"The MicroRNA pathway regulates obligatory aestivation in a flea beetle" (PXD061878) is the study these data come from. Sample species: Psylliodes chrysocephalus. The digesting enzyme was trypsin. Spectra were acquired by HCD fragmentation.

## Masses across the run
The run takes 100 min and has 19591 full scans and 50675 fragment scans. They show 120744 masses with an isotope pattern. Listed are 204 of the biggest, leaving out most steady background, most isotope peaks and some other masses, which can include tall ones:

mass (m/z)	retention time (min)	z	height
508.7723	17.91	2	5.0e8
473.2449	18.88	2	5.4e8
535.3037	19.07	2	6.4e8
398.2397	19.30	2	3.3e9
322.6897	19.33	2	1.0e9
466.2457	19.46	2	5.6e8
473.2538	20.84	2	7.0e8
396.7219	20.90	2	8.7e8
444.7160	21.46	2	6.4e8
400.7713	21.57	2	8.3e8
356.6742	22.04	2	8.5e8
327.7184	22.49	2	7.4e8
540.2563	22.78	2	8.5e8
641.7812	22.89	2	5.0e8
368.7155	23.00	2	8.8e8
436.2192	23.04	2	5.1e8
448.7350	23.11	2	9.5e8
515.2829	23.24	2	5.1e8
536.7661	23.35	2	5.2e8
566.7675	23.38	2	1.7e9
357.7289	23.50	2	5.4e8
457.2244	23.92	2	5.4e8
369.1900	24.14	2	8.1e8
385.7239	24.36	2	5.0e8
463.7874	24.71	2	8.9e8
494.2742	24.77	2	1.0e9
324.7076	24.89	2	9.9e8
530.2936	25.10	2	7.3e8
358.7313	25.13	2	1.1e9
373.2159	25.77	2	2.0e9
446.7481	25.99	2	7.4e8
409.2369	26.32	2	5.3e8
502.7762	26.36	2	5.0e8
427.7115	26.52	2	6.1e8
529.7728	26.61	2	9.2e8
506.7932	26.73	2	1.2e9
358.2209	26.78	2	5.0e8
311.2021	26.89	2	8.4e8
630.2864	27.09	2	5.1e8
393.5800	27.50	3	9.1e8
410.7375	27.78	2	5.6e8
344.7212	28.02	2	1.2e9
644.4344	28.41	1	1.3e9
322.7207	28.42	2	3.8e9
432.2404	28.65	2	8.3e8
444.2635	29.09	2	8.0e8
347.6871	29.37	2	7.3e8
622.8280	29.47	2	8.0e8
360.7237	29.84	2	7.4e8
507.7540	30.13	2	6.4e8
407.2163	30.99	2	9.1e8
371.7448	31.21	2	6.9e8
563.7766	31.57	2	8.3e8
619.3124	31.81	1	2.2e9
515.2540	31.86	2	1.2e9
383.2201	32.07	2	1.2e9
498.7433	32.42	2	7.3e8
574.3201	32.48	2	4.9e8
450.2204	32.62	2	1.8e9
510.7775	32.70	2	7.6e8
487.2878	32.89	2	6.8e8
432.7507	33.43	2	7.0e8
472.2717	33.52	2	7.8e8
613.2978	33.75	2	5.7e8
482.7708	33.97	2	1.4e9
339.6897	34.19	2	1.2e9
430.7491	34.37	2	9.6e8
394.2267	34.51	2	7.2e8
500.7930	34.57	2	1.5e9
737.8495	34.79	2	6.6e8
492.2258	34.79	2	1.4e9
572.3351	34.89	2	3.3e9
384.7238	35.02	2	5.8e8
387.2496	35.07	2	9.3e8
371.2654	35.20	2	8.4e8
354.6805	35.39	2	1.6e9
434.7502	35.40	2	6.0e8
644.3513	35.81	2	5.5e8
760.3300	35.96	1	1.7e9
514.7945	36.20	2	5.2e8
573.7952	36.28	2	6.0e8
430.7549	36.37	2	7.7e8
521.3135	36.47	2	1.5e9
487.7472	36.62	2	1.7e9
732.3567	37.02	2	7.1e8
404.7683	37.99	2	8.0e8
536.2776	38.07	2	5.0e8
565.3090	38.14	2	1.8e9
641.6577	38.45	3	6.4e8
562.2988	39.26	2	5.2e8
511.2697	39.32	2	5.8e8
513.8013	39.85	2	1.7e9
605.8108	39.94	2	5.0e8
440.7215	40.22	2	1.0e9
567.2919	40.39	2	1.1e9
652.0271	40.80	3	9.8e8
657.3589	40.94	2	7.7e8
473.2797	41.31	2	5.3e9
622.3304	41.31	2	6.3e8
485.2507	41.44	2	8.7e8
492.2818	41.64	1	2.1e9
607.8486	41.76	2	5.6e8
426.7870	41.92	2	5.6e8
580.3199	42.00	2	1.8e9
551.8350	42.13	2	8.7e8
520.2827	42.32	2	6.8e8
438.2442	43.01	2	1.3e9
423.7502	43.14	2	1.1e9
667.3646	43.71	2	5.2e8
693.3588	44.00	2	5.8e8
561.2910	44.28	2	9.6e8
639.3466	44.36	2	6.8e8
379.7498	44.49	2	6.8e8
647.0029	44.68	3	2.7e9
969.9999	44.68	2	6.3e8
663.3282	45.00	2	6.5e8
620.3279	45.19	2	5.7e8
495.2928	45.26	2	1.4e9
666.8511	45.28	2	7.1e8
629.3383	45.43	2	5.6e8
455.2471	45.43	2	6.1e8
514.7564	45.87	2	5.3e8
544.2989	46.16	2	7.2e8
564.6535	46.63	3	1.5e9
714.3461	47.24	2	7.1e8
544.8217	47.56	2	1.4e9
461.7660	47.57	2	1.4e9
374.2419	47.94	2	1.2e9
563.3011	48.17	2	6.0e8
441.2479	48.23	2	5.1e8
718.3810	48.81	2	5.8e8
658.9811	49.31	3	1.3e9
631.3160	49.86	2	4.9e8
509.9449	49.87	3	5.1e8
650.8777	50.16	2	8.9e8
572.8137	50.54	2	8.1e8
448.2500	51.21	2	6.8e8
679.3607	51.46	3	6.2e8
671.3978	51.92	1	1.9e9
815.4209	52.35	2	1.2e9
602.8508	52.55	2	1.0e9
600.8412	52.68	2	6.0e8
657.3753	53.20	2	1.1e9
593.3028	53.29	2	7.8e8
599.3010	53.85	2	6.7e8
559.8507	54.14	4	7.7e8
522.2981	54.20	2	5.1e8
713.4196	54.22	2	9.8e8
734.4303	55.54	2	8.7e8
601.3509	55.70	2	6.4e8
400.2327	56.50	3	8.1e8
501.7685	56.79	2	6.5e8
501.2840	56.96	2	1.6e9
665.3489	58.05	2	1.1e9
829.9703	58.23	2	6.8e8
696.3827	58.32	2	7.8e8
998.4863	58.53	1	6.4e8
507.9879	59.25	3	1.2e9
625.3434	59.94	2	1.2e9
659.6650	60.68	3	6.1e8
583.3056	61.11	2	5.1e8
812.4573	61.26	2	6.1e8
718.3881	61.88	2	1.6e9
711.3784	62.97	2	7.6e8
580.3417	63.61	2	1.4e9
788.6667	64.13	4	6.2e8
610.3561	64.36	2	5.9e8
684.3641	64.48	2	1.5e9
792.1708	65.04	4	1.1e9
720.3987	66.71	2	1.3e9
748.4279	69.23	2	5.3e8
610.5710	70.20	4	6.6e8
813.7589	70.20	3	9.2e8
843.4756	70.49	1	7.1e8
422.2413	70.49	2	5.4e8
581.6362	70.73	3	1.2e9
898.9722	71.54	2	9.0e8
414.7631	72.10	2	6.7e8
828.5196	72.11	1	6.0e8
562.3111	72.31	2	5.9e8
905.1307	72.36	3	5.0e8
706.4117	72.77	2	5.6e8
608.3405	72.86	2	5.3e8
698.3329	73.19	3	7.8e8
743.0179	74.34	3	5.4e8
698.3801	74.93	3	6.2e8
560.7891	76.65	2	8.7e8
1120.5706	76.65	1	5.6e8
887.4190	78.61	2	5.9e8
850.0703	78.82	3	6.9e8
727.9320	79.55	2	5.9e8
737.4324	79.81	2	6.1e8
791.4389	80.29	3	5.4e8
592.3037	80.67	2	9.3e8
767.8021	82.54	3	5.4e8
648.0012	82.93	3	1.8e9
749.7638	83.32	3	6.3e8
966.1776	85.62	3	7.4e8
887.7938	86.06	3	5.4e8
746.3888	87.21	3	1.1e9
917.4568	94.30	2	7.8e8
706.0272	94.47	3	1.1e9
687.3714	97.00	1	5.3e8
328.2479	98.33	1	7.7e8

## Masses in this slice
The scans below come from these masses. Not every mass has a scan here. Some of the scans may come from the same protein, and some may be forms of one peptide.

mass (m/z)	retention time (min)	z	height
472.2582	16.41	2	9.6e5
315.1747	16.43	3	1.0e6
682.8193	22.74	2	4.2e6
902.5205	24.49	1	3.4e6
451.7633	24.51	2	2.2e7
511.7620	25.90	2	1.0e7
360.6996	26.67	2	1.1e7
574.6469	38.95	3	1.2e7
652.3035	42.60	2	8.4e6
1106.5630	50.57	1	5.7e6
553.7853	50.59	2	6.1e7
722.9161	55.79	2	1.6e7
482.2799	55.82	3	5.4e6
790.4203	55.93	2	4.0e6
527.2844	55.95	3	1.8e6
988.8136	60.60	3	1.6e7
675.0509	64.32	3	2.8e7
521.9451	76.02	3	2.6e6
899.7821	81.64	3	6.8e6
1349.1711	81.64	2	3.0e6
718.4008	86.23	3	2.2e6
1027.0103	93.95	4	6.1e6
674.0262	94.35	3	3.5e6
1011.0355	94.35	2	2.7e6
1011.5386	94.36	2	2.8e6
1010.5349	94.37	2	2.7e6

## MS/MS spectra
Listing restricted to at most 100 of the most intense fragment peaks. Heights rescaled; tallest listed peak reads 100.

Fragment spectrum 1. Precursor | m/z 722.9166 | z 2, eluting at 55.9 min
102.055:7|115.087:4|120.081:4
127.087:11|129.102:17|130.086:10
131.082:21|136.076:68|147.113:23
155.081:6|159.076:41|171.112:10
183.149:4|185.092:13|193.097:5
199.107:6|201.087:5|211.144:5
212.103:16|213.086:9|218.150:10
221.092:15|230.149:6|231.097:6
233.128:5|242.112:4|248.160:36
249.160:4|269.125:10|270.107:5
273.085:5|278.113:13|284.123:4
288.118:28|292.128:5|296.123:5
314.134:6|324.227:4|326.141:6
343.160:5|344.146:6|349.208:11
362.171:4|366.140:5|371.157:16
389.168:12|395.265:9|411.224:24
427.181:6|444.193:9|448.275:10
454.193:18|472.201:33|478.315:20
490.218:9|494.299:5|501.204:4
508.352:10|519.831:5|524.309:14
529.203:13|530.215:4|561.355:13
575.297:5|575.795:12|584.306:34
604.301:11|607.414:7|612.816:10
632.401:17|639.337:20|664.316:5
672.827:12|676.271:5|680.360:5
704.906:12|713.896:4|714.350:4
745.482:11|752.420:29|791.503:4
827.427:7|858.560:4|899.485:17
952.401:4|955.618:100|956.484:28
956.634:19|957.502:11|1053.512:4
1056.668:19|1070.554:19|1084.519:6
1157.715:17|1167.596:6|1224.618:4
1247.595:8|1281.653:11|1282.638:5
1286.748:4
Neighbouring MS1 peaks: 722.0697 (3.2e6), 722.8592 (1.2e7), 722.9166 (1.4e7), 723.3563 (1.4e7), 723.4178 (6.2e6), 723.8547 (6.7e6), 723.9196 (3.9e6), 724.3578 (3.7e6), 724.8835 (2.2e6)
First choice: SAETTPLIAIVTTK
Probability correct: 0.99
From: aldehyde dehydrogenase (NAD(+)) (PSYICH_LOCUS6667, A0A9P0CUI6)
Marked peaks: 147.11 y1+ +K | 248.16 y2+ +T | 349.21 y3+ +T | 448.28 y4+ +V | 561.36 y5+ +I | 632.40 y6+ +A | 745.48 y7+ +I | 858.56 y8+ +L | 955.62 y9+ +P | 478.32 y9++ | 1056.67 y10+ +T | 1157.72 y11+ +T | 1286.75 y12+ +E | 159.08 b2+ +SA | 288.12 b3+ +E | 389.17 b4+ +T | 490.22 b5+ +T | 129.10 y1-H2O+ | 130.09 y1-NH3+ | 230.15 y2-H2O+ | 519.83 y10-H2O++ | 270.11 b3-H2O+ | 371.16 b4-H2O+ | 472.20 b5-H2O+ | 131.08 a2+ | 324.23 internal-PLI | 395.27 internal-PLIA | 508.35 internal-PLIAI | 607.41 internal-PLIAIV | 102.06 imm E
Likely co-fragmented peptide: TPYQEFADYLAK [z=2] - 199.11 b2+ | 218.15 y2+ | 362.17 b3+ | 494.30 y4+ | 680.36 y6+ | 827.43 y7+ | 952.40 b8+ | 1247.60 y10+

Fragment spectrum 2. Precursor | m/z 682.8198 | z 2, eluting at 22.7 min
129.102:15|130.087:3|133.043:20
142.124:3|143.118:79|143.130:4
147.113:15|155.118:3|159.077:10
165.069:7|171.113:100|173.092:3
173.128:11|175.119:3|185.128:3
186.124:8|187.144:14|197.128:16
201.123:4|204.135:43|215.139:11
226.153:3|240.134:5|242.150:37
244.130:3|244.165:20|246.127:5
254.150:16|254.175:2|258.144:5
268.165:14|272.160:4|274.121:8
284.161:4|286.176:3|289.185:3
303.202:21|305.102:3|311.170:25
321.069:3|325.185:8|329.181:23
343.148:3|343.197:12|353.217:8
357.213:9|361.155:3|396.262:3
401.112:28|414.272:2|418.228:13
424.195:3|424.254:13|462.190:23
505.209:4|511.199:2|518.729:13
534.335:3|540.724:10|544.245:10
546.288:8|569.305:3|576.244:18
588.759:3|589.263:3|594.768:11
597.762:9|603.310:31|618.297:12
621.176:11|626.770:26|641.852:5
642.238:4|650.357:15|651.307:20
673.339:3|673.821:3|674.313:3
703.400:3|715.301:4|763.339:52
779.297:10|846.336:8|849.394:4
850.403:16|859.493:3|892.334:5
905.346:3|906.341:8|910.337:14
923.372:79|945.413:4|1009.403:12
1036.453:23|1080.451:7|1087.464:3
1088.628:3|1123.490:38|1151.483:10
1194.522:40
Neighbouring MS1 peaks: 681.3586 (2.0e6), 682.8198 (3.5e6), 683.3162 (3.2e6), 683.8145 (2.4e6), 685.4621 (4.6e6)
First choice: AVASLC[Carbamidomethyl]C[Carbamidomethyl]GGADVGK
Probability correct: 0.99
From: aldehyde dehydrogenase (NAD(+)) (PSYICH_LOCUS6667, A0A9P0CUI6)
Marked peaks: 147.11 y1+ +K | 204.14 y2+ +G | 303.20 y3+ +V | 418.23 y4+ +D | 546.29 y6+ +GA | 603.31 y7+ +G | 763.34 y8+ +C[Carbamidomethyl] | 923.37 y9+ +C[Carbamidomethyl] | 462.19 y9++ | 1036.45 y10+ +L | 518.73 y10++ | 1123.49 y11+ +S | 1194.52 y12+ +A | 597.76 y12++ | 171.11 b2+ +AV | 242.15 b3+ +A | 329.18 b4+ +S | 129.10 y1-H2O+ | 130.09 y1-NH3+ | 186.12 y2-H2O+ | 286.18 y3-NH3+ | 906.34 y9-NH3+ | 588.76 y12-H2O++ | 311.17 b4-H2O+ | 424.25 b5-H2O+ | 143.12 a2+ | 159.08 internal-AS | 173.13 internal-SL-CO | 201.12 internal-SL | 240.13 internal-VAS-H2O | 246.13 internal-LC[Carbamidomethyl]-CO | 254.15 internal-ASL-H2O | 258.14 internal-VAS | 272.16 internal-ASL | 274.12 internal-LC[Carbamidomethyl] | 321.07 internal-C[Carbamidomethyl]C[Carbamidomethyl] | 361.16 internal-SLC[Carbamidomethyl] | 133.04 imm C(cam) | 589.26 y12-H2O++ isotope

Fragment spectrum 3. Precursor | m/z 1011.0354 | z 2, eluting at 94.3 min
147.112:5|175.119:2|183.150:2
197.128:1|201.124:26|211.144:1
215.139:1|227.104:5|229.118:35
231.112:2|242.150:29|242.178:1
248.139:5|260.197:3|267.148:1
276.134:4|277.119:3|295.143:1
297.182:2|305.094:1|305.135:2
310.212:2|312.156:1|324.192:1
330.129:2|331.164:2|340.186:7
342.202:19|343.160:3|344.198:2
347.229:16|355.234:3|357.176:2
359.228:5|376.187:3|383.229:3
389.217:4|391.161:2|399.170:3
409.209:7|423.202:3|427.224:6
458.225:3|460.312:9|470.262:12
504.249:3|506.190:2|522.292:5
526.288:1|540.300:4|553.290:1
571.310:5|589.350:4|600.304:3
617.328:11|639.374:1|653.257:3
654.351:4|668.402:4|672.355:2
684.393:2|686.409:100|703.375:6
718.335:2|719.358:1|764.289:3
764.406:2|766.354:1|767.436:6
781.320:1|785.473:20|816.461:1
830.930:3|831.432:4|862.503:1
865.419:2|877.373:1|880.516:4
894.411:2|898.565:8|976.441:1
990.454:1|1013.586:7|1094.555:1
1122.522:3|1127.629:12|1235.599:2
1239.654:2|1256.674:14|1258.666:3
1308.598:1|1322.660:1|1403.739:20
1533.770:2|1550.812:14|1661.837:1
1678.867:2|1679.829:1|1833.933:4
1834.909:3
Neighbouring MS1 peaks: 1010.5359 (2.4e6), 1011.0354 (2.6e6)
First choice: DILQFFENDIVPELSIK at M+1
Probability correct: 0.99
From: Interferon-related developmental regulator 1 (PSYICH_LOCUS3794, A0A9P0G586)
Marked peaks: 147.11 y1+ +K | 260.20 y2+ +I | 347.23 y3+ +S | 460.31 y4+ +L | 589.35 y5+ +E | 686.41 y6+ +P | 785.47 y7+ +V | 898.57 y8+ +I | 1013.59 y9+ +D | 1127.63 y10+ +N | 1256.67 y11+ +E | 1403.74 y12+ +F | 1550.81 y13+ +F | 1678.87 y14+ +Q | 229.12 b2+ +DI | 342.20 b3+ +L | 470.26 b4+ +Q | 617.33 b5+ +F | 1235.60 b10+ | 668.40 y6-H2O+ | 1239.65 y11-NH3+ | 1533.77 y13-NH3+ | 1661.84 y14-NH3+ | 830.93 y14-H2O++ | 831.43 y14-NH3++ | 324.19 b3-H2O+ | 600.30 b5-NH3+ | 990.45 b8-NH3+ | 201.12 a2+ | 197.13 internal-VP | 227.10 internal-PE | 242.15 internal-LQ | 248.14 internal-QF-CO | 267.15 internal-FF-CO | 276.13 internal-QF | 277.12 internal-FE | 295.14 internal-FF | 310.21 internal-IVP | 340.19 internal-PEL | 343.16 internal-NDI | 355.23 internal-ILQ | 389.22 internal-LQF | 391.16 internal-FEN | 423.20 internal-QFF | 506.19 internal-FEND | 540.30 internal-PELSI

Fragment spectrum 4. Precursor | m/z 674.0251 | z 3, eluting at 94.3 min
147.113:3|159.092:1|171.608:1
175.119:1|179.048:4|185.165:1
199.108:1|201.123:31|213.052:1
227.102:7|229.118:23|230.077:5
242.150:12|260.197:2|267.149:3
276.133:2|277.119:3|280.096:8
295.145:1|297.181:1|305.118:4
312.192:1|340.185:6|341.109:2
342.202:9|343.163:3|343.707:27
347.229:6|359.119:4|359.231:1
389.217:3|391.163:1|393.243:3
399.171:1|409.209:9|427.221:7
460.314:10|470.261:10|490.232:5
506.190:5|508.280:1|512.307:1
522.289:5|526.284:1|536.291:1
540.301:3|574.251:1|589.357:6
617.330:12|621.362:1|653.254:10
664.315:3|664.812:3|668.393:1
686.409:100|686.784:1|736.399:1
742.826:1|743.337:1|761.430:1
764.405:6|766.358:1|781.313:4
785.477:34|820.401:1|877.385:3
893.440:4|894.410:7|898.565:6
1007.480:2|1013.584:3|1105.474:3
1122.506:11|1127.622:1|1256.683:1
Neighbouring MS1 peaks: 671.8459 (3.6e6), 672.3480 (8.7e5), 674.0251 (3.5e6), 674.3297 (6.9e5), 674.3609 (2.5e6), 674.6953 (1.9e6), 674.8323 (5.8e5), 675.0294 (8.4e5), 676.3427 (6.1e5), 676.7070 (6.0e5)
First choice: DILQFFENDIVPELSIK
Probability correct: 0.99
From: Interferon-related developmental regulator 1 (PSYICH_LOCUS3794, A0A9P0G586)
Marked peaks: 147.11 y1+ +K | 260.20 y2+ +I | 347.23 y3+ +S | 460.31 y4+ +L | 589.36 y5+ +E | 686.41 y6+ +P | 343.71 y6++ | 785.48 y7+ +V | 393.24 y7++ | 898.57 y8+ +I | 1013.58 y9+ +D | 1127.62 y10+ +N | 1256.68 y11+ +E | 229.12 b2+ +DI | 342.20 b3+ +L | 470.26 b4+ +Q | 617.33 b5+ +F | 764.41 b6+ +F | 893.44 b7+ +E | 1007.48 b8+ +N | 1122.51 b9+ +D | 668.39 y6-H2O+ | 1105.47 b9-NH3+ | 201.12 a2+ | 736.40 a6+ | 199.11 internal-PE-CO | 227.10 internal-PE | 230.08 internal-ND | 242.15 internal-LQ | 267.15 internal-FF-CO | 276.13 internal-QF | 277.12 internal-FE | 295.15 internal-FF | 340.19 internal-PEL | 341.11 internal-END-H2O | 343.16 internal-NDI | 359.12 internal-END | 389.22 internal-LQF | 391.16 internal-FEN | 427.22 internal-PELS | 506.19 internal-FEND | 536.29 internal-LQFF | 540.30 internal-PELSI

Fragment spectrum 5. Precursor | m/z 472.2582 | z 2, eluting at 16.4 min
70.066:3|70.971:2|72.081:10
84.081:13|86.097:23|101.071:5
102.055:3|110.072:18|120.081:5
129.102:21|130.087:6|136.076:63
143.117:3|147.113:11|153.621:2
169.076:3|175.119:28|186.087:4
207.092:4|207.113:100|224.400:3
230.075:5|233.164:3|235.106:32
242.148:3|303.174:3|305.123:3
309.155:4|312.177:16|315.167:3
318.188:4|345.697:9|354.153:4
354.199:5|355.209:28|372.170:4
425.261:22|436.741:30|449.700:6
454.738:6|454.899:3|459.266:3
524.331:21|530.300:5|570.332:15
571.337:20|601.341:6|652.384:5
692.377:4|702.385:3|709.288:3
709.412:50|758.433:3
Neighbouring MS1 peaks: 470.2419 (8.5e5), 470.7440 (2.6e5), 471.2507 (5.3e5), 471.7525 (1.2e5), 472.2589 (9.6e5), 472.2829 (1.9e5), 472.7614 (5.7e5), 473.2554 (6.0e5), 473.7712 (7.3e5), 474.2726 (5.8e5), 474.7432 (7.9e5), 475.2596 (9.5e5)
First choice: AYGQVLHR
Probability correct: 0.99
From: aldehyde dehydrogenase (NAD(+)) (PSYICH_LOCUS6667, A0A9P0CUI6)
Marked peaks: 175.12 y1+ +R | 312.18 y2+ +H | 425.26 y3+ +L | 524.33 y4+ +V | 652.38 y5+ +Q | 709.41 y6+ +G | 355.21 y6++ | 436.74 y7++ +Y | 235.11 b2+ +AY | 318.19 y5-NH3++ | 692.38 y6-NH3+ | 207.11 a2+ | 186.09 internal-GQ | 72.08 imm V | 86.10 imm L/I | 101.07 imm Q | 110.07 imm H | 136.08 imm Y

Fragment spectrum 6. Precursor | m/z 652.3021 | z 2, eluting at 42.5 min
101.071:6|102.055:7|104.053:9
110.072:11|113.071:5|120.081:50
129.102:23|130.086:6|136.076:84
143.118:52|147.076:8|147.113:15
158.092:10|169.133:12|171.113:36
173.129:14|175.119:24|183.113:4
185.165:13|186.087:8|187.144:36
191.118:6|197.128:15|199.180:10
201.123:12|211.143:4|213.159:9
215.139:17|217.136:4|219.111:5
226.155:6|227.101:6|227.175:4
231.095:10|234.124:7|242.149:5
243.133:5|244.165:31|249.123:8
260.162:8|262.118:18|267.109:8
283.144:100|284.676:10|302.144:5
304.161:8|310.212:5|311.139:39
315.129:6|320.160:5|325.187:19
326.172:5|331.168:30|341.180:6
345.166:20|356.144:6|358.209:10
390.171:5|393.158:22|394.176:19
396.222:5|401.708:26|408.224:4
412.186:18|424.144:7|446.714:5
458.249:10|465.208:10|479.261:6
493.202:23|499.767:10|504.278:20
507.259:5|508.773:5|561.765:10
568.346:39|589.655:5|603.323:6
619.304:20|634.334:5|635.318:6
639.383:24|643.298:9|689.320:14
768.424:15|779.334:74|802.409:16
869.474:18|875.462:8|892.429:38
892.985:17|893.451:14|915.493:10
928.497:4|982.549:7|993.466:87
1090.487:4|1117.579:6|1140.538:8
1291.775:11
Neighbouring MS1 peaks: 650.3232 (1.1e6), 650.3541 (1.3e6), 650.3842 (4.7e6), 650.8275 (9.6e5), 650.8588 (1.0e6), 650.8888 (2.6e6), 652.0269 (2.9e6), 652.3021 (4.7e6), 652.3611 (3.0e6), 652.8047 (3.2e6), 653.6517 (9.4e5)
First choice: YFTIC[Carbamidomethyl]DSIER
Probability correct: 0.99
From: Interferon-related developmental regulator 1 (PSYICH_LOCUS3794, A0A9P0G586)
Marked peaks: 175.12 y1+ +R | 304.16 y2+ +E | 504.28 y4+ +SI | 619.30 y5+ +D | 779.33 y6+ +C[Carbamidomethyl] | 390.17 y6++ | 446.71 y7++ +I | 993.47 y8+ +T | 1140.54 y9+ +F | 311.14 b2+ +YF | 412.19 b3+ +T | 158.09 y1-NH3+ | 561.77 y9-H2O++ | 394.18 b3-H2O+ | 507.26 b4-H2O+ | 283.14 a2+ | 643.30 precursor-H2O++ | 173.13 internal-SI-CO | 183.11 internal-SI-H2O | 187.14 internal-TI-CO | 197.13 internal-TI-H2O | 201.12 internal-SI | 215.14 internal-TI | 243.13 internal-IE | 249.12 internal-FT | 102.06 imm E | 120.08 imm F | 136.08 imm Y
Likely co-fragmented peptide: VAPEEHPVLLTEAPLNPK [z=3] - 147.11 y1+ | 171.11 b2+ | 244.17 y2+ | 358.21 y3+ | 568.35 y5+ | 639.38 y6+ | 768.42 y7+ | 869.47 y8+

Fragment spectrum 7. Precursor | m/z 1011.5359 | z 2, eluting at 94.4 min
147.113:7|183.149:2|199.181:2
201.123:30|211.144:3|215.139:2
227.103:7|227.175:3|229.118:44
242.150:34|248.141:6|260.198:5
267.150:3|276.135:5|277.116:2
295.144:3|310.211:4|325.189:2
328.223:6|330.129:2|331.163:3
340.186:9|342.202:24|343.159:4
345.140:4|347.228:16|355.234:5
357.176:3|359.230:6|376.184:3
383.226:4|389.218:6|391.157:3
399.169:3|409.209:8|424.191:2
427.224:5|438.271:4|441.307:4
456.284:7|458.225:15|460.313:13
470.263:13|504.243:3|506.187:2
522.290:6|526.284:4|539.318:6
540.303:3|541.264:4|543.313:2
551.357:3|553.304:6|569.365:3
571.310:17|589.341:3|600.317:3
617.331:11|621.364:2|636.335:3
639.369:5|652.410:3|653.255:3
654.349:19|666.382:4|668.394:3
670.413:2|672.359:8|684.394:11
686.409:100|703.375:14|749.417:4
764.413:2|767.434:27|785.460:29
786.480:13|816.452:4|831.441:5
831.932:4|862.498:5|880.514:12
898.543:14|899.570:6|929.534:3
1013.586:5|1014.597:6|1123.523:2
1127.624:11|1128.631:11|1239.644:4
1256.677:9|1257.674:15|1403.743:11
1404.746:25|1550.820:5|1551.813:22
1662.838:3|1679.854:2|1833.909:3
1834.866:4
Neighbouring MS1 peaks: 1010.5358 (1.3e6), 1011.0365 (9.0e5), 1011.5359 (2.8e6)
First choice: DILQFFENDIVPELSIK at M+2
Probability correct: 0.80
Alternatives: DILQFFEN[Deamidated]DIVPELSIK at M+1 - 0.20
Either deamidation, or the instrument picked a heavier isotope.
From: Interferon-related developmental regulator 1 (PSYICH_LOCUS3794, A0A9P0G586)
Marked peaks (top candidate): 147.11 y1+ +K | 260.20 y2+ +I | 347.23 y3+ +S | 460.31 y4+ +L | 686.41 y6+ +PE | 1013.59 y9+ +DIV | 1127.62 y10+ +N | 1256.68 y11+ +E | 1403.74 y12+ +F | 1550.82 y13+ +F | 229.12 b2+ +DI | 342.20 b3+ +L | 470.26 b4+ +Q | 617.33 b5+ +F | 668.39 y6-H2O+ | 1239.64 y11-NH3+ | 201.12 a2+ | 310.21 internal-IVP | 340.19 internal-PEL | 343.16 internal-NDI | 355.23 internal-ILQ | 389.22 internal-LQF | 506.19 internal-FEND | 540.30 internal-PELSI | 1014.60 y9+ isotope | 1128.63 y10+ isotope | 1257.67 y11+ isotope | 1404.75 y12+ isotope | 1551.81 y13+ isotope

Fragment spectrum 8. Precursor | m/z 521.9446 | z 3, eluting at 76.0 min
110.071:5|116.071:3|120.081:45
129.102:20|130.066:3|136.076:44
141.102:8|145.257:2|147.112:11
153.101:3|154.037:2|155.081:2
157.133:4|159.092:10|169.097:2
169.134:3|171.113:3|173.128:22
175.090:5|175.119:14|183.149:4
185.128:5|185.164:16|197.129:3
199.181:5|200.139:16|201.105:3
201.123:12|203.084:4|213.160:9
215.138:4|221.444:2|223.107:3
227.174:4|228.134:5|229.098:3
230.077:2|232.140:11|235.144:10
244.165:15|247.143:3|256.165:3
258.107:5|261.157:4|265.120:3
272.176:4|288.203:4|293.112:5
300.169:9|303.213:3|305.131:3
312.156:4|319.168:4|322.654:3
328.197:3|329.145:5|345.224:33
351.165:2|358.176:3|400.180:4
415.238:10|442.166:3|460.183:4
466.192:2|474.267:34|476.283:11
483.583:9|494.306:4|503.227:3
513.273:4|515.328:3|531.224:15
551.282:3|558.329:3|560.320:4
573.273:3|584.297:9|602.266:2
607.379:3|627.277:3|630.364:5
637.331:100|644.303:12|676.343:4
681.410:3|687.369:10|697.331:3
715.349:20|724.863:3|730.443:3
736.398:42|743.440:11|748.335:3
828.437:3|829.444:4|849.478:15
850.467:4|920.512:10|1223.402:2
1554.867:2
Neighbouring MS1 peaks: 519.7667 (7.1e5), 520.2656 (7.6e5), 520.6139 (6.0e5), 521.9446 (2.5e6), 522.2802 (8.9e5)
First choice: MAAGEALALVYELGR
Probability correct: 0.99
From: Interferon-related developmental regulator 1 (PSYICH_LOCUS3794, A0A9P0G586)
Marked peaks: 175.12 y1+ +R | 232.14 y2+ +G | 345.22 y3+ +L | 474.27 y4+ +E | 637.33 y5+ +Y | 319.17 y5++ | 736.40 y6+ +V | 849.48 y7+ +L | 920.51 y8+ +A | 203.08 b2+ +MA | 460.18 b5+ +AGE | 531.22 b6+ +A | 644.30 b7+ +L | 715.35 b8+ +A | 828.44 b9+ +L | 328.20 y3-NH3+ | 697.33 b8-H2O+ | 175.09 a2+ | 503.23 a6+ | 157.13 internal-AL-CO | 171.11 internal-LG | 185.13 internal-AL | 185.16 internal-LV-CO | 213.16 internal-LV | 256.17 internal-ALA | 258.11 internal-AGE | 265.12 internal-YE-CO | 293.11 internal-YE | 329.15 internal-AAGE | 136.08 imm Y

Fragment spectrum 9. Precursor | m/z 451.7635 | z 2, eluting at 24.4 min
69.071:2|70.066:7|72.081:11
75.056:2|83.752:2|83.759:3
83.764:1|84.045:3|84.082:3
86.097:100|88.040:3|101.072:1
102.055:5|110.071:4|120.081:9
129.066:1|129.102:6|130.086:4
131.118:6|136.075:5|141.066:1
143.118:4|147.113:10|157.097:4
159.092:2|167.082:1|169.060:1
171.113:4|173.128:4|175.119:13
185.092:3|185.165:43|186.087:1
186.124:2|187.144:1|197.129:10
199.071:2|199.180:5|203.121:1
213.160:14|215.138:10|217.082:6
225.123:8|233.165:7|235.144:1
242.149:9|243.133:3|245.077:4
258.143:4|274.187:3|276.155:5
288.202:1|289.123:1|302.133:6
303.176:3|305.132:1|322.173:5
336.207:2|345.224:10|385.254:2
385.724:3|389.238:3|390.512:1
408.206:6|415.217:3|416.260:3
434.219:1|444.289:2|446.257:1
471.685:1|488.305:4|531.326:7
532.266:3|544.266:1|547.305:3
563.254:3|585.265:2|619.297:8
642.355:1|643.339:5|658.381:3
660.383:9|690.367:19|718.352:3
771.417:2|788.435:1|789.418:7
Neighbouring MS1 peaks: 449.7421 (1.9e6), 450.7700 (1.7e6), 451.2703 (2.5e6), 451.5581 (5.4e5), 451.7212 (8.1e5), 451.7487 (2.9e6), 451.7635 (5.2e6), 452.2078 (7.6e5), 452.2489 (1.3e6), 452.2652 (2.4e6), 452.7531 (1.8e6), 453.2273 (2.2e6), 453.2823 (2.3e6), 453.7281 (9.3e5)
First choice: IVSDVLEK
Probability correct: 0.95
From: aldehyde dehydrogenase (NAD(+)) (PSYICH_LOCUS6667, A0A9P0CUI6)
Marked peaks: 147.11 y1+ +K | 276.16 y2+ +E | 389.24 y3+ +L | 488.31 y4+ +V | 690.37 y6+ +SD | 213.16 b2+ +IV | 415.22 b4+ +SD | 129.10 y1-H2O+ | 130.09 y1-NH3+ | 258.14 y2-H2O+ | 771.42 y7-H2O+ | 185.17 a2+ | 215.14 internal-LE-CO | 225.12 internal-LE-H2O | 243.13 internal-LE | 302.13 internal-VSD | 72.08 imm V | 84.05 imm E-H2O | 84.08 imm K-NH3 | 86.10 imm L/I | 88.04 imm D | 102.06 imm E

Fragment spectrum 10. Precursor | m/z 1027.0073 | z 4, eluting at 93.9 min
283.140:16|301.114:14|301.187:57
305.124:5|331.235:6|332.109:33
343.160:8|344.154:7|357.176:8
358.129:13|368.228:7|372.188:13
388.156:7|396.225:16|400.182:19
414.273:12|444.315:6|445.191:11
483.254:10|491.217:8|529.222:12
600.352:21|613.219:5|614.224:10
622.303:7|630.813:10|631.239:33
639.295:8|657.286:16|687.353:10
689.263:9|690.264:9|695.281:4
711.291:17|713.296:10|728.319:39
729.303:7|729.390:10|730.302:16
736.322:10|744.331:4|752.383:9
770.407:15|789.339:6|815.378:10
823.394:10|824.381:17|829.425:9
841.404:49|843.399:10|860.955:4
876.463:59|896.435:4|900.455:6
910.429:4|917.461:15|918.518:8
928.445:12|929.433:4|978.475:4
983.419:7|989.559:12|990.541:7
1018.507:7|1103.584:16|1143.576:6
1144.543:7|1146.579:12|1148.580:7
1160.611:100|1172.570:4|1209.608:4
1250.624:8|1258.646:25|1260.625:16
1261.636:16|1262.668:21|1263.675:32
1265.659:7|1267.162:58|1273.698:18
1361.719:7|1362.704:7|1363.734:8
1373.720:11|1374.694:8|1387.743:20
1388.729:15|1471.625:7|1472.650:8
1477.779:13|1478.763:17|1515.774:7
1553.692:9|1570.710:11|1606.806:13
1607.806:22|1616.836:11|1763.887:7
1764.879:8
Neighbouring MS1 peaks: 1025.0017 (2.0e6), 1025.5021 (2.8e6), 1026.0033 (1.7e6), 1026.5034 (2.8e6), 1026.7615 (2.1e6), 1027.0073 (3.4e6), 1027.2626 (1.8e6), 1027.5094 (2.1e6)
First choice: ADNVEQAISWNNEVPQGLSSSLFTQNIGNIFEWIGPK at M+2
Probability correct: 0.85
Alternatives: another sequence or form - 0.15
From: aldehyde dehydrogenase (NAD(+)) (PSYICH_LOCUS6667, A0A9P0CUI6)
Marked peaks: 301.19 y3+ +GPK | 414.27 y4+ +I | 600.35 y5+ +W | 729.39 y6+ +E | 876.46 y7+ +F | 989.56 y8+ +I | 1103.58 y9+ +N | 1160.61 y10+ +G | 1273.70 y11+ +I | 1387.74 y12+ +N | 1515.77 y13+ +Q | 1616.84 y14+ +T | 1763.89 y15+ +F | 1267.16 y23++ | 301.11 b3+ +ADN | 400.18 b4+ +V | 529.22 b5+ +E | 657.29 b6+ +Q | 728.32 b7+ +A | 841.40 b8+ +I | 928.45 b9+ +S | 1471.63 b13+ | 1570.71 b14+ +V | 1143.58 y10-NH3+ | 1209.61 y22-H2O++ | 1258.65 y23-NH3++ | 711.29 b7-NH3+ | 823.39 b8-H2O+ | 824.38 b8-NH3+ | 910.43 b9-H2O+ | 1553.69 b14-NH3+ | 372.19 a4+ | 283.14 internal-PQG | 343.16 internal-NVE | 344.15 internal-TQN | 357.18 internal-VEQ | 396.23 internal-PQGL | 483.25 internal-PQGLS | 1764.88 y15+ isotope

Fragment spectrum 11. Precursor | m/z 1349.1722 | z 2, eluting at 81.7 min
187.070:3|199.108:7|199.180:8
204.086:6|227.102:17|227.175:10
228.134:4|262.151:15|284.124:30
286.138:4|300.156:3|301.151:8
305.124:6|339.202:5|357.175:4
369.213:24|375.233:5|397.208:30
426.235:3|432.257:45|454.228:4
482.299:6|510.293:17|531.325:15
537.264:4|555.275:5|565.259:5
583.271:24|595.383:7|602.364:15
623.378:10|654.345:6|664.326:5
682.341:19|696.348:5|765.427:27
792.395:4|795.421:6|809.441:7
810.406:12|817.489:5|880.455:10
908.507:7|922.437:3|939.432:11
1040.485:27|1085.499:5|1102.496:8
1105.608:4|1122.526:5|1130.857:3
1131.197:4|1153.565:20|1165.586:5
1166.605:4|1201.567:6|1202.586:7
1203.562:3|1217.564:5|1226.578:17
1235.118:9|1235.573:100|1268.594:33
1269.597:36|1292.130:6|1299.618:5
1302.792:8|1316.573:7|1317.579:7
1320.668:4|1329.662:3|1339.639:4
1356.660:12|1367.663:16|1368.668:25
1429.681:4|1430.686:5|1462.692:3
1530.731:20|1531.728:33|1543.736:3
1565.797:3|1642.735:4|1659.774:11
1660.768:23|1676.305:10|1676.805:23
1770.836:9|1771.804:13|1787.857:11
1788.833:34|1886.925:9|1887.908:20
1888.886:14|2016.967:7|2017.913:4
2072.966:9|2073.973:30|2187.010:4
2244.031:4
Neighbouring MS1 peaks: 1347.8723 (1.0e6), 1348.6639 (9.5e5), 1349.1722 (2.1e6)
First choice: ILPEGIGEVQ[Deamidated]EYVDIC[Carbamidomethyl]DYAVGLSR at M+1
Probability correct: 0.90
From: aldehyde dehydrogenase (NAD(+)) (PSYICH_LOCUS6667, A0A9P0CUI6)
Marked peaks: 262.15 y2+ +SR | 375.23 y3+ +L | 432.26 y4+ +G | 531.33 y5+ +V | 602.36 y6+ +A | 765.43 y7+ +Y | 880.46 y8+ +D | 1040.49 y9+ +C[Carbamidomethyl] | 1153.57 y10+ +I | 1268.59 y11+ +D | 1367.66 y12+ +V | 1530.73 y13+ +Y | 1659.77 y14+ +E | 1788.83 y15+ +Q[Deamidated] | 1887.91 y16+ +V | 2073.97 y18+ +GE | 2187.01 y19+ +I | 2244.03 y20+ +G | 1122.53 y20++ | 1235.57 y22++ +PE | 1292.13 y23++ +L | 227.18 b2+ +IL | 510.29 b5+ +PEG | 623.38 b6+ +I | 809.44 b8+ +GE | 908.51 b9+ +V | 1166.61 b11+ +Q[Deamidated]E | 1329.66 b12+ +Y | 1543.74 b14+ +VD | 1642.74 y14-NH3+ | 1771.80 y15-NH3+ | 1085.50 y19-NH3++ | 1226.58 y22-H2O++ | 199.18 a2+ | 482.30 a5+ | 595.38 a6+ | 1339.64 precursor-H2O++ | 187.07 internal-EG | 199.11 internal-PE-CO | 227.10 internal-PE | 228.13 internal-GIG | 284.12 internal-PEG | 286.14 internal-GEV | 300.16 internal-EGI | 357.18 internal-EGIG | 397.21 internal-LPEG | 454.23 internal-PEGIG | 583.27 internal-PEGIGE | 1269.60 y11+ isotope | 1368.67 y12+ isotope | 1531.73 y13+ isotope | 1660.77 y14+ isotope

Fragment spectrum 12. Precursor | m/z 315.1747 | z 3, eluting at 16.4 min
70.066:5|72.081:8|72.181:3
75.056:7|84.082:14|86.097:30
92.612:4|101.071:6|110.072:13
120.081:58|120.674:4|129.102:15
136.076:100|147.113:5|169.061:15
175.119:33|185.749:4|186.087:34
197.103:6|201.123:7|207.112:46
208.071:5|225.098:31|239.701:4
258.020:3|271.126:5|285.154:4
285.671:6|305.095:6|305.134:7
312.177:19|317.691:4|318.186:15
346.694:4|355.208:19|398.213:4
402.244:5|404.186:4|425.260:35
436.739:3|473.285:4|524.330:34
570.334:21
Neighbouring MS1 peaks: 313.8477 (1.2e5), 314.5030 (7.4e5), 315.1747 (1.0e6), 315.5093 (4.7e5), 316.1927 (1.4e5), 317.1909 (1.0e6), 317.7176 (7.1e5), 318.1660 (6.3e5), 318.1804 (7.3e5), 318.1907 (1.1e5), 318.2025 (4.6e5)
Same neutral mass as scan 5, at another charge and at about the same time. Recurring here: that scan's y1+, y2+, y3+, y4+, y6++ and y7++.
First choice: AYGQVLHR
Probability correct: 0.99
From: aldehyde dehydrogenase (NAD(+)) (PSYICH_LOCUS6667, A0A9P0CUI6)
Marked peaks: 175.12 y1+ +R | 312.18 y2+ +H | 425.26 y3+ +L | 524.33 y4+ +V | 355.21 y6++ +GQ | 436.74 y7++ +Y | 318.19 y5-NH3++ | 346.69 y6-NH3++ | 207.11 a2+ | 186.09 internal-GQ | 285.15 internal-GQV | 72.08 imm V | 86.10 imm L/I | 101.07 imm Q | 110.07 imm H | 136.08 imm Y

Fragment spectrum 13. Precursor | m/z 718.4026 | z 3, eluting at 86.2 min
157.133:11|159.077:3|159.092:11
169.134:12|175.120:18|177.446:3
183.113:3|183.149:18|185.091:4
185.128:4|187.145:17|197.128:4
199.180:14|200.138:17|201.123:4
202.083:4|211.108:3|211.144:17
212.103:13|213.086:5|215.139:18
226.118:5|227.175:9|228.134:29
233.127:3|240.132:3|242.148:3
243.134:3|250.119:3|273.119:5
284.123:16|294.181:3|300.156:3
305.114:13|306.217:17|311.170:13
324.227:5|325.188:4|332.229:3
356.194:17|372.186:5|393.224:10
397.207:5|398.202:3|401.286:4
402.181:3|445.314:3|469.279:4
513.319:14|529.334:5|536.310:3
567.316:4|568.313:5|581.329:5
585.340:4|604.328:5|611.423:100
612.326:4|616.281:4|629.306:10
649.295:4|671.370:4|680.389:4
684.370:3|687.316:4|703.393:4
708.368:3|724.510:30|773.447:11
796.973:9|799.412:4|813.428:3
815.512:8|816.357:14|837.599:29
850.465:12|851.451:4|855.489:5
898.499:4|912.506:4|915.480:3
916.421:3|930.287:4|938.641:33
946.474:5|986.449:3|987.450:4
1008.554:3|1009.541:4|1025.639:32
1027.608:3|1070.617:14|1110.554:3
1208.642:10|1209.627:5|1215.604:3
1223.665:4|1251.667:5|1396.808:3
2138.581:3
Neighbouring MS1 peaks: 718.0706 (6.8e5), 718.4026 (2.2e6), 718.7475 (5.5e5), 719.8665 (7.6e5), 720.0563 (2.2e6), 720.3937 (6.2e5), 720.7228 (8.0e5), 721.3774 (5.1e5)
First choice: VQQLC[Carbamidomethyl]WDGNLTLIPLILR at M+1
Probability correct: 0.95
From: DNA polymerase V (PSYICH_LOCUS8644, A0A9P0CTF9)
Marked peaks: 175.12 y1+ +R | 401.29 y3+ +IL | 611.42 y5+ +PL | 306.22 y5++ | 724.51 y6+ +I | 837.60 y7+ +L | 938.64 y8+ +T | 228.13 b2+ +VQ | 356.19 b3+ +Q | 469.28 b4+ +L | 629.31 b5+ +C[Carbamidomethyl] | 987.45 b8+ +WDG | 211.11 b2-NH3+ | 200.14 a2+ | 324.23 internal-LIP | 402.18 internal-QLC[Carbamidomethyl] | 159.09 imm W

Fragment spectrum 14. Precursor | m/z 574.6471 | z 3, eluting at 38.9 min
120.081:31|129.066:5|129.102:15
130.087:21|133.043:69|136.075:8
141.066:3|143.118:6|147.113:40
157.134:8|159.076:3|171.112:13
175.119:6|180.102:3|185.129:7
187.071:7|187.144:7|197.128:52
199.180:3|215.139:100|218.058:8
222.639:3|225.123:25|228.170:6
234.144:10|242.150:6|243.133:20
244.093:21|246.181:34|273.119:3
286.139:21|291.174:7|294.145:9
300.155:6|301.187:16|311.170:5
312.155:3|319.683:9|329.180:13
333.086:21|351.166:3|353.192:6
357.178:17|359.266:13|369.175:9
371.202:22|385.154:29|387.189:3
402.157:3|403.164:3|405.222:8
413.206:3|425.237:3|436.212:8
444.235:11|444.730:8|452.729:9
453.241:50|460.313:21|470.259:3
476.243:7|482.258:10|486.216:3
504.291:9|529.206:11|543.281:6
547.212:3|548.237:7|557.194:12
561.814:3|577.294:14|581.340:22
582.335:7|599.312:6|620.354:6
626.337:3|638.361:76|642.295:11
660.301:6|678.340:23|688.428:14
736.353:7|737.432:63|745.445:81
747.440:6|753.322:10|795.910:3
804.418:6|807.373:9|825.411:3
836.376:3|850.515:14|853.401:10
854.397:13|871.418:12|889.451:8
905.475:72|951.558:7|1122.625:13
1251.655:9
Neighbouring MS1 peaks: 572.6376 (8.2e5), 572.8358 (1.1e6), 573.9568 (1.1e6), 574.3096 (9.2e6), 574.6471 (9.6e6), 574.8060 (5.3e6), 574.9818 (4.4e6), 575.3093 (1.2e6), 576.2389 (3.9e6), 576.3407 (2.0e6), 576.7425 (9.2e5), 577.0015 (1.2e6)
First choice: IGDALEGNTLVGPLHSK at M+1
Probability correct: 0.99
From: aldehyde dehydrogenase (NAD(+)) (PSYICH_LOCUS6667, A0A9P0CUI6)
Marked peaks: 147.11 y1+ +K | 234.14 y2+ +S | 371.20 y3+ +H | 581.34 y5+ +PL | 291.17 y5++ | 638.36 y6+ +G | 319.68 y6++ | 737.43 y7+ +V | 850.52 y8+ +L | 951.56 y9+ +T | 1122.63 y11+ +GN | 561.81 y11++ | 1251.66 y12+ +E | 626.34 y12++ | 804.42 y16++ | 171.11 b2+ +IG | 286.14 b3+ +D | 357.18 b4+ +A | 470.26 b5+ +L | 871.42 b9+ | 129.10 y1-H2O+ | 130.09 y1-NH3+ | 353.19 y3-H2O+ | 620.35 y6-H2O+ | 311.17 y6-NH3++ | 795.91 y16-NH3++ | 853.40 b9-H2O+ | 854.40 b9-NH3+ | 143.12 a2+ | 329.18 a4+ | 244.09 internal-GDA | 273.12 internal-GNT | 300.16 internal-DAL | 405.22 internal-GPLH

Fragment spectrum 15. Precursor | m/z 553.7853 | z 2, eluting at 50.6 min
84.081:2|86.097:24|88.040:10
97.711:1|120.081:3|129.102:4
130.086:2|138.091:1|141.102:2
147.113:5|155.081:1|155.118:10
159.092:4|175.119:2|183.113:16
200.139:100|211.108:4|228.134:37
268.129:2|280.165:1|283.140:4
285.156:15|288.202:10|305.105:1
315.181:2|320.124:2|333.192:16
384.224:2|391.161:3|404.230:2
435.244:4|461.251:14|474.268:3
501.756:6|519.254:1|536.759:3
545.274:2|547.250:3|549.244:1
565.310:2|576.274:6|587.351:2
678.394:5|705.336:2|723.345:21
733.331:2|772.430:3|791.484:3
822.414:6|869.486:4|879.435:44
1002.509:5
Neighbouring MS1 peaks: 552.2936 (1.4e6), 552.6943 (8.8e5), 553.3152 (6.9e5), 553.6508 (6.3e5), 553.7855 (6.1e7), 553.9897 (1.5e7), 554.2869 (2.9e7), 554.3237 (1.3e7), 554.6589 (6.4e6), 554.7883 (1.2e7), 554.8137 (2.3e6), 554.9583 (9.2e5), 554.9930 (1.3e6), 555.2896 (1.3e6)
First choice: NLGVFDGAWK
Probability correct: 0.99
From: aldehyde dehydrogenase (NAD(+)) (PSYICH_LOCUS6667, A0A9P0CUI6)
Marked peaks: 147.11 y1+ +K | 333.19 y2+ +W | 404.23 y3+ +A | 461.25 y4+ +G | 576.27 y5+ +D | 723.35 y6+ +F | 822.41 y7+ +V | 879.44 y8+ +G | 228.13 b2+ +NL | 285.16 b3+ +G | 384.22 b4+ +V | 129.10 y1-H2O+ | 130.09 y1-NH3+ | 315.18 y2-H2O+ | 705.34 y6-H2O+ | 211.11 b2-NH3+ | 268.13 b3-NH3+ | 200.14 a2+ | 545.27 precursor-NH3++ | 320.12 internal-FDG | 391.16 internal-FDGA | 84.08 imm K-NH3 | 86.10 imm L/I | 88.04 imm D | 120.08 imm F | 159.09 imm W
Likely co-fragmented peptide: VSLHAGLIPGQIADLR [z=3] - 175.12 y1+ | 288.20 y2+ | 474.27 y4+ | 565.31 b6+ | 587.35 y5+ | 678.39 b7+ | 772.43 y7+ | 869.49 y8+

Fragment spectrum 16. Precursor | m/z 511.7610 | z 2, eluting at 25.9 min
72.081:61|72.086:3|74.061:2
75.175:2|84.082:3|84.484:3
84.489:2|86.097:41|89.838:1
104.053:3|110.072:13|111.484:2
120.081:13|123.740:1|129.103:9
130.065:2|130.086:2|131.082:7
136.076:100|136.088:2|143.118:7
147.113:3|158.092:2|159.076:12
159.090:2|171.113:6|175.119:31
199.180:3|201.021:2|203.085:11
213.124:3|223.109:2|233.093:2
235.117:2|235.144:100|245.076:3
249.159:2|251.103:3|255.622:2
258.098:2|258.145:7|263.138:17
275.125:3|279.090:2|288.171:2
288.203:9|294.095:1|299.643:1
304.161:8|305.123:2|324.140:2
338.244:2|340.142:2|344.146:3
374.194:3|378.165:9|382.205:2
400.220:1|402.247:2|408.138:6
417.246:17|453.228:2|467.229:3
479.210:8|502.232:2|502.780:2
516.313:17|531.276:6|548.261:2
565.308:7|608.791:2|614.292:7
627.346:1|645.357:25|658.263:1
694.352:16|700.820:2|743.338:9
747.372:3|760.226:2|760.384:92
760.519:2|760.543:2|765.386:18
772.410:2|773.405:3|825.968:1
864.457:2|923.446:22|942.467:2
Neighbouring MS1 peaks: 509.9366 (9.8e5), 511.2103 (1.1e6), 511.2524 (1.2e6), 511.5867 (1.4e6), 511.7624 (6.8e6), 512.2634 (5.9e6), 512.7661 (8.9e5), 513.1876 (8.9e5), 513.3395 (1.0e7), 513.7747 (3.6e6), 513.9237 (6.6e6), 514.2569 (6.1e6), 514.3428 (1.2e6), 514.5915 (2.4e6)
First choice: VYDEVLER
Probability correct: 0.99
From: aldehyde dehydrogenase (NAD(+)) (PSYICH_LOCUS6667, A0A9P0CUI6)
Marked peaks: 175.12 y1+ +R | 304.16 y2+ +E | 417.25 y3+ +L | 516.31 y4+ +V | 645.36 y5+ +E | 760.38 y6+ +D | 923.45 y7+ +Y | 263.14 b2+ +VY | 378.17 b3+ +D | 158.09 y1-NH3+ | 400.22 y3-NH3+ | 627.35 y5-H2O+ | 235.14 a2+ | 245.08 internal-DE | 344.15 internal-DEV | 408.14 internal-YDE | 72.08 imm V | 86.10 imm L/I | 136.08 imm Y

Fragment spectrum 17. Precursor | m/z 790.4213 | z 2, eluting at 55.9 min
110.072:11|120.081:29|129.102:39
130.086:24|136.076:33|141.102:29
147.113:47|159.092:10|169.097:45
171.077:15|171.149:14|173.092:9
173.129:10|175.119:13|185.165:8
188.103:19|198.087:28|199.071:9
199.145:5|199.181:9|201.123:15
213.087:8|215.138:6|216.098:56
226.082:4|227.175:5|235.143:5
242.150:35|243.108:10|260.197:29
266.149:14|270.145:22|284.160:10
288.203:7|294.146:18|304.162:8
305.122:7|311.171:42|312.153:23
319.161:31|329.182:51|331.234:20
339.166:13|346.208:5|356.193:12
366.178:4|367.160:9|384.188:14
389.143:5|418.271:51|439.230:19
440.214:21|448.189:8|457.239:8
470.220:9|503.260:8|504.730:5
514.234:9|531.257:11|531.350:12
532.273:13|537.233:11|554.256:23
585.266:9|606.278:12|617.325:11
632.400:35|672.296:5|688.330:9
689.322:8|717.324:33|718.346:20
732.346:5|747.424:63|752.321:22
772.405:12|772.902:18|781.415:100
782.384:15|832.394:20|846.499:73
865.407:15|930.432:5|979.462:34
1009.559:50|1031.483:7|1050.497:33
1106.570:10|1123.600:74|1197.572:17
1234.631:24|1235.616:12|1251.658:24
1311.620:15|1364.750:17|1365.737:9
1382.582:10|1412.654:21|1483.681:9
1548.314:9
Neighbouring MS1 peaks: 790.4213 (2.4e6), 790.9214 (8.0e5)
First choice: QSLQNYVDTISAIK
Probability correct: 0.99
From: aldehyde dehydrogenase (NAD(+)) (PSYICH_LOCUS6667, A0A9P0CUI6)
Marked peaks: 147.11 y1+ +K | 260.20 y2+ +I | 331.23 y3+ +A | 531.35 y5+ +IS | 632.40 y6+ +T | 747.42 y7+ +D | 846.50 y8+ +V | 1009.56 y9+ +Y | 1123.60 y10+ +N | 1251.66 y11+ +Q | 1364.75 y12+ +L | 216.10 b2+ +QS | 329.18 b3+ +L | 457.24 b4+ +Q | 129.10 y1-H2O+ | 130.09 y1-NH3+ | 1106.57 y10-NH3+ | 1234.63 y11-NH3+ | 617.33 y11-H2O++ | 198.09 b2-H2O+ | 199.07 b2-NH3+ | 311.17 b3-H2O+ | 312.15 b3-NH3+ | 439.23 b4-H2O+ | 440.21 b4-NH3+ | 554.26 b5-NH3+ | 717.32 b6-NH3+ | 930.43 b8-H2O+ | 1031.48 b9-H2O+ | 188.10 a2+ | 781.42 precursor-H2O++ | 173.13 internal-SL-CO | 201.12 internal-SL | 215.14 internal-TI | 242.15 internal-LQ | 243.11 internal-QN | 356.19 internal-LQN | 136.08 imm Y

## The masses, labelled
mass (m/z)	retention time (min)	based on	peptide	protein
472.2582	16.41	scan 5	AYGQVLHR	aldehyde dehydrogenase (NAD(+)) (A0A9P0CUI6)
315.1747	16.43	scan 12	AYGQVLHR	aldehyde dehydrogenase (NAD(+)) (A0A9P0CUI6)
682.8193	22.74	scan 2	AVASLC[Carbamidomethyl]C[Carbamidomethyl]GGADVGK	aldehyde dehydrogenase (NAD(+)) (A0A9P0CUI6)
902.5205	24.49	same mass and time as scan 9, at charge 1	IVSDVLEK	aldehyde dehydrogenase (NAD(+)) (A0A9P0CUI6)
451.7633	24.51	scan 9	IVSDVLEK	aldehyde dehydrogenase (NAD(+)) (A0A9P0CUI6)
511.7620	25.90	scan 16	VYDEVLER	aldehyde dehydrogenase (NAD(+)) (A0A9P0CUI6)
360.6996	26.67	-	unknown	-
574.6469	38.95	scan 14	IGDALEGNTLVGPLHSK at M+1	aldehyde dehydrogenase (NAD(+)) (A0A9P0CUI6)
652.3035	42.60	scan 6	YFTIC[Carbamidomethyl]DSIER	Interferon-related developmental regulator 1 (A0A9P0G586)
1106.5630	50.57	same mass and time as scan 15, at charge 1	NLGVFDGAWK	aldehyde dehydrogenase (NAD(+)) (A0A9P0CUI6)
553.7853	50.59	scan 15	NLGVFDGAWK	aldehyde dehydrogenase (NAD(+)) (A0A9P0CUI6)
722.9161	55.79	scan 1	SAETTPLIAIVTTK	aldehyde dehydrogenase (NAD(+)) (A0A9P0CUI6)
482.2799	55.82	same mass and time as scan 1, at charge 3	SAETTPLIAIVTTK	aldehyde dehydrogenase (NAD(+)) (A0A9P0CUI6)
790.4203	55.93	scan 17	QSLQNYVDTISAIK	aldehyde dehydrogenase (NAD(+)) (A0A9P0CUI6)
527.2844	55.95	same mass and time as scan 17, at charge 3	QSLQNYVDTISAIK	aldehyde dehydrogenase (NAD(+)) (A0A9P0CUI6)
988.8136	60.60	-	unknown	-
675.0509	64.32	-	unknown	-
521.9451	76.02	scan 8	MAAGEALALVYELGR	Interferon-related developmental regulator 1 (A0A9P0G586)
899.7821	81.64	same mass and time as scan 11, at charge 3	ILPEGIGEVQ[Deamidated]EYVDIC[Carbamidomethyl]DYAVGLSR at M+1	aldehyde dehydrogenase (NAD(+)) (A0A9P0CUI6)
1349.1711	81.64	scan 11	ILPEGIGEVQ[Deamidated]EYVDIC[Carbamidomethyl]DYAVGLSR at M+1	aldehyde dehydrogenase (NAD(+)) (A0A9P0CUI6)
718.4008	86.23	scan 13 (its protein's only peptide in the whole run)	VQQLC[Carbamidomethyl]WDGNLTLIPLILR at M+1	DNA polymerase V (A0A9P0CTF9) (rests on one peptide)
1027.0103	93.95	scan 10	ADNVEQAISWNNEVPQGLSSSLFTQNIGNIFEWIGPK at M+2	aldehyde dehydrogenase (NAD(+)) (A0A9P0CUI6)
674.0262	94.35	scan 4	DILQFFENDIVPELSIK	Interferon-related developmental regulator 1 (A0A9P0G586)
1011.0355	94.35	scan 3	DILQFFENDIVPELSIK at M+1	Interferon-related developmental regulator 1 (A0A9P0G586)
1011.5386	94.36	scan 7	DILQFFENDIVPELSIK at M+2 (uncertain)	Interferon-related developmental regulator 1 (A0A9P0G586)
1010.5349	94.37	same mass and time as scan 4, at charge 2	DILQFFENDIVPELSIK	Interferon-related developmental regulator 1 (A0A9P0G586)

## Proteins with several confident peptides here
- Scans 1, 2, 5, 9, 10, 11, 12, 14, 15, 16 and 17: 10 peptides of aldehyde dehydrogenase (NAD(+)) (PSYICH_LOCUS6667, A0A9P0CUI6). These scans cover residues 51-60, 139-162, 219-240, 246-259, 342-349, 353-391 and 440-476 of its 541 residues.
- Scans 3, 4, 6, 7 and 8: 3 peptides of Interferon-related developmental regulator 1 (PSYICH_LOCUS3794, A0A9P0G586). These scans cover residues 99-108, 265-279 and 322-338 of its 429 residues.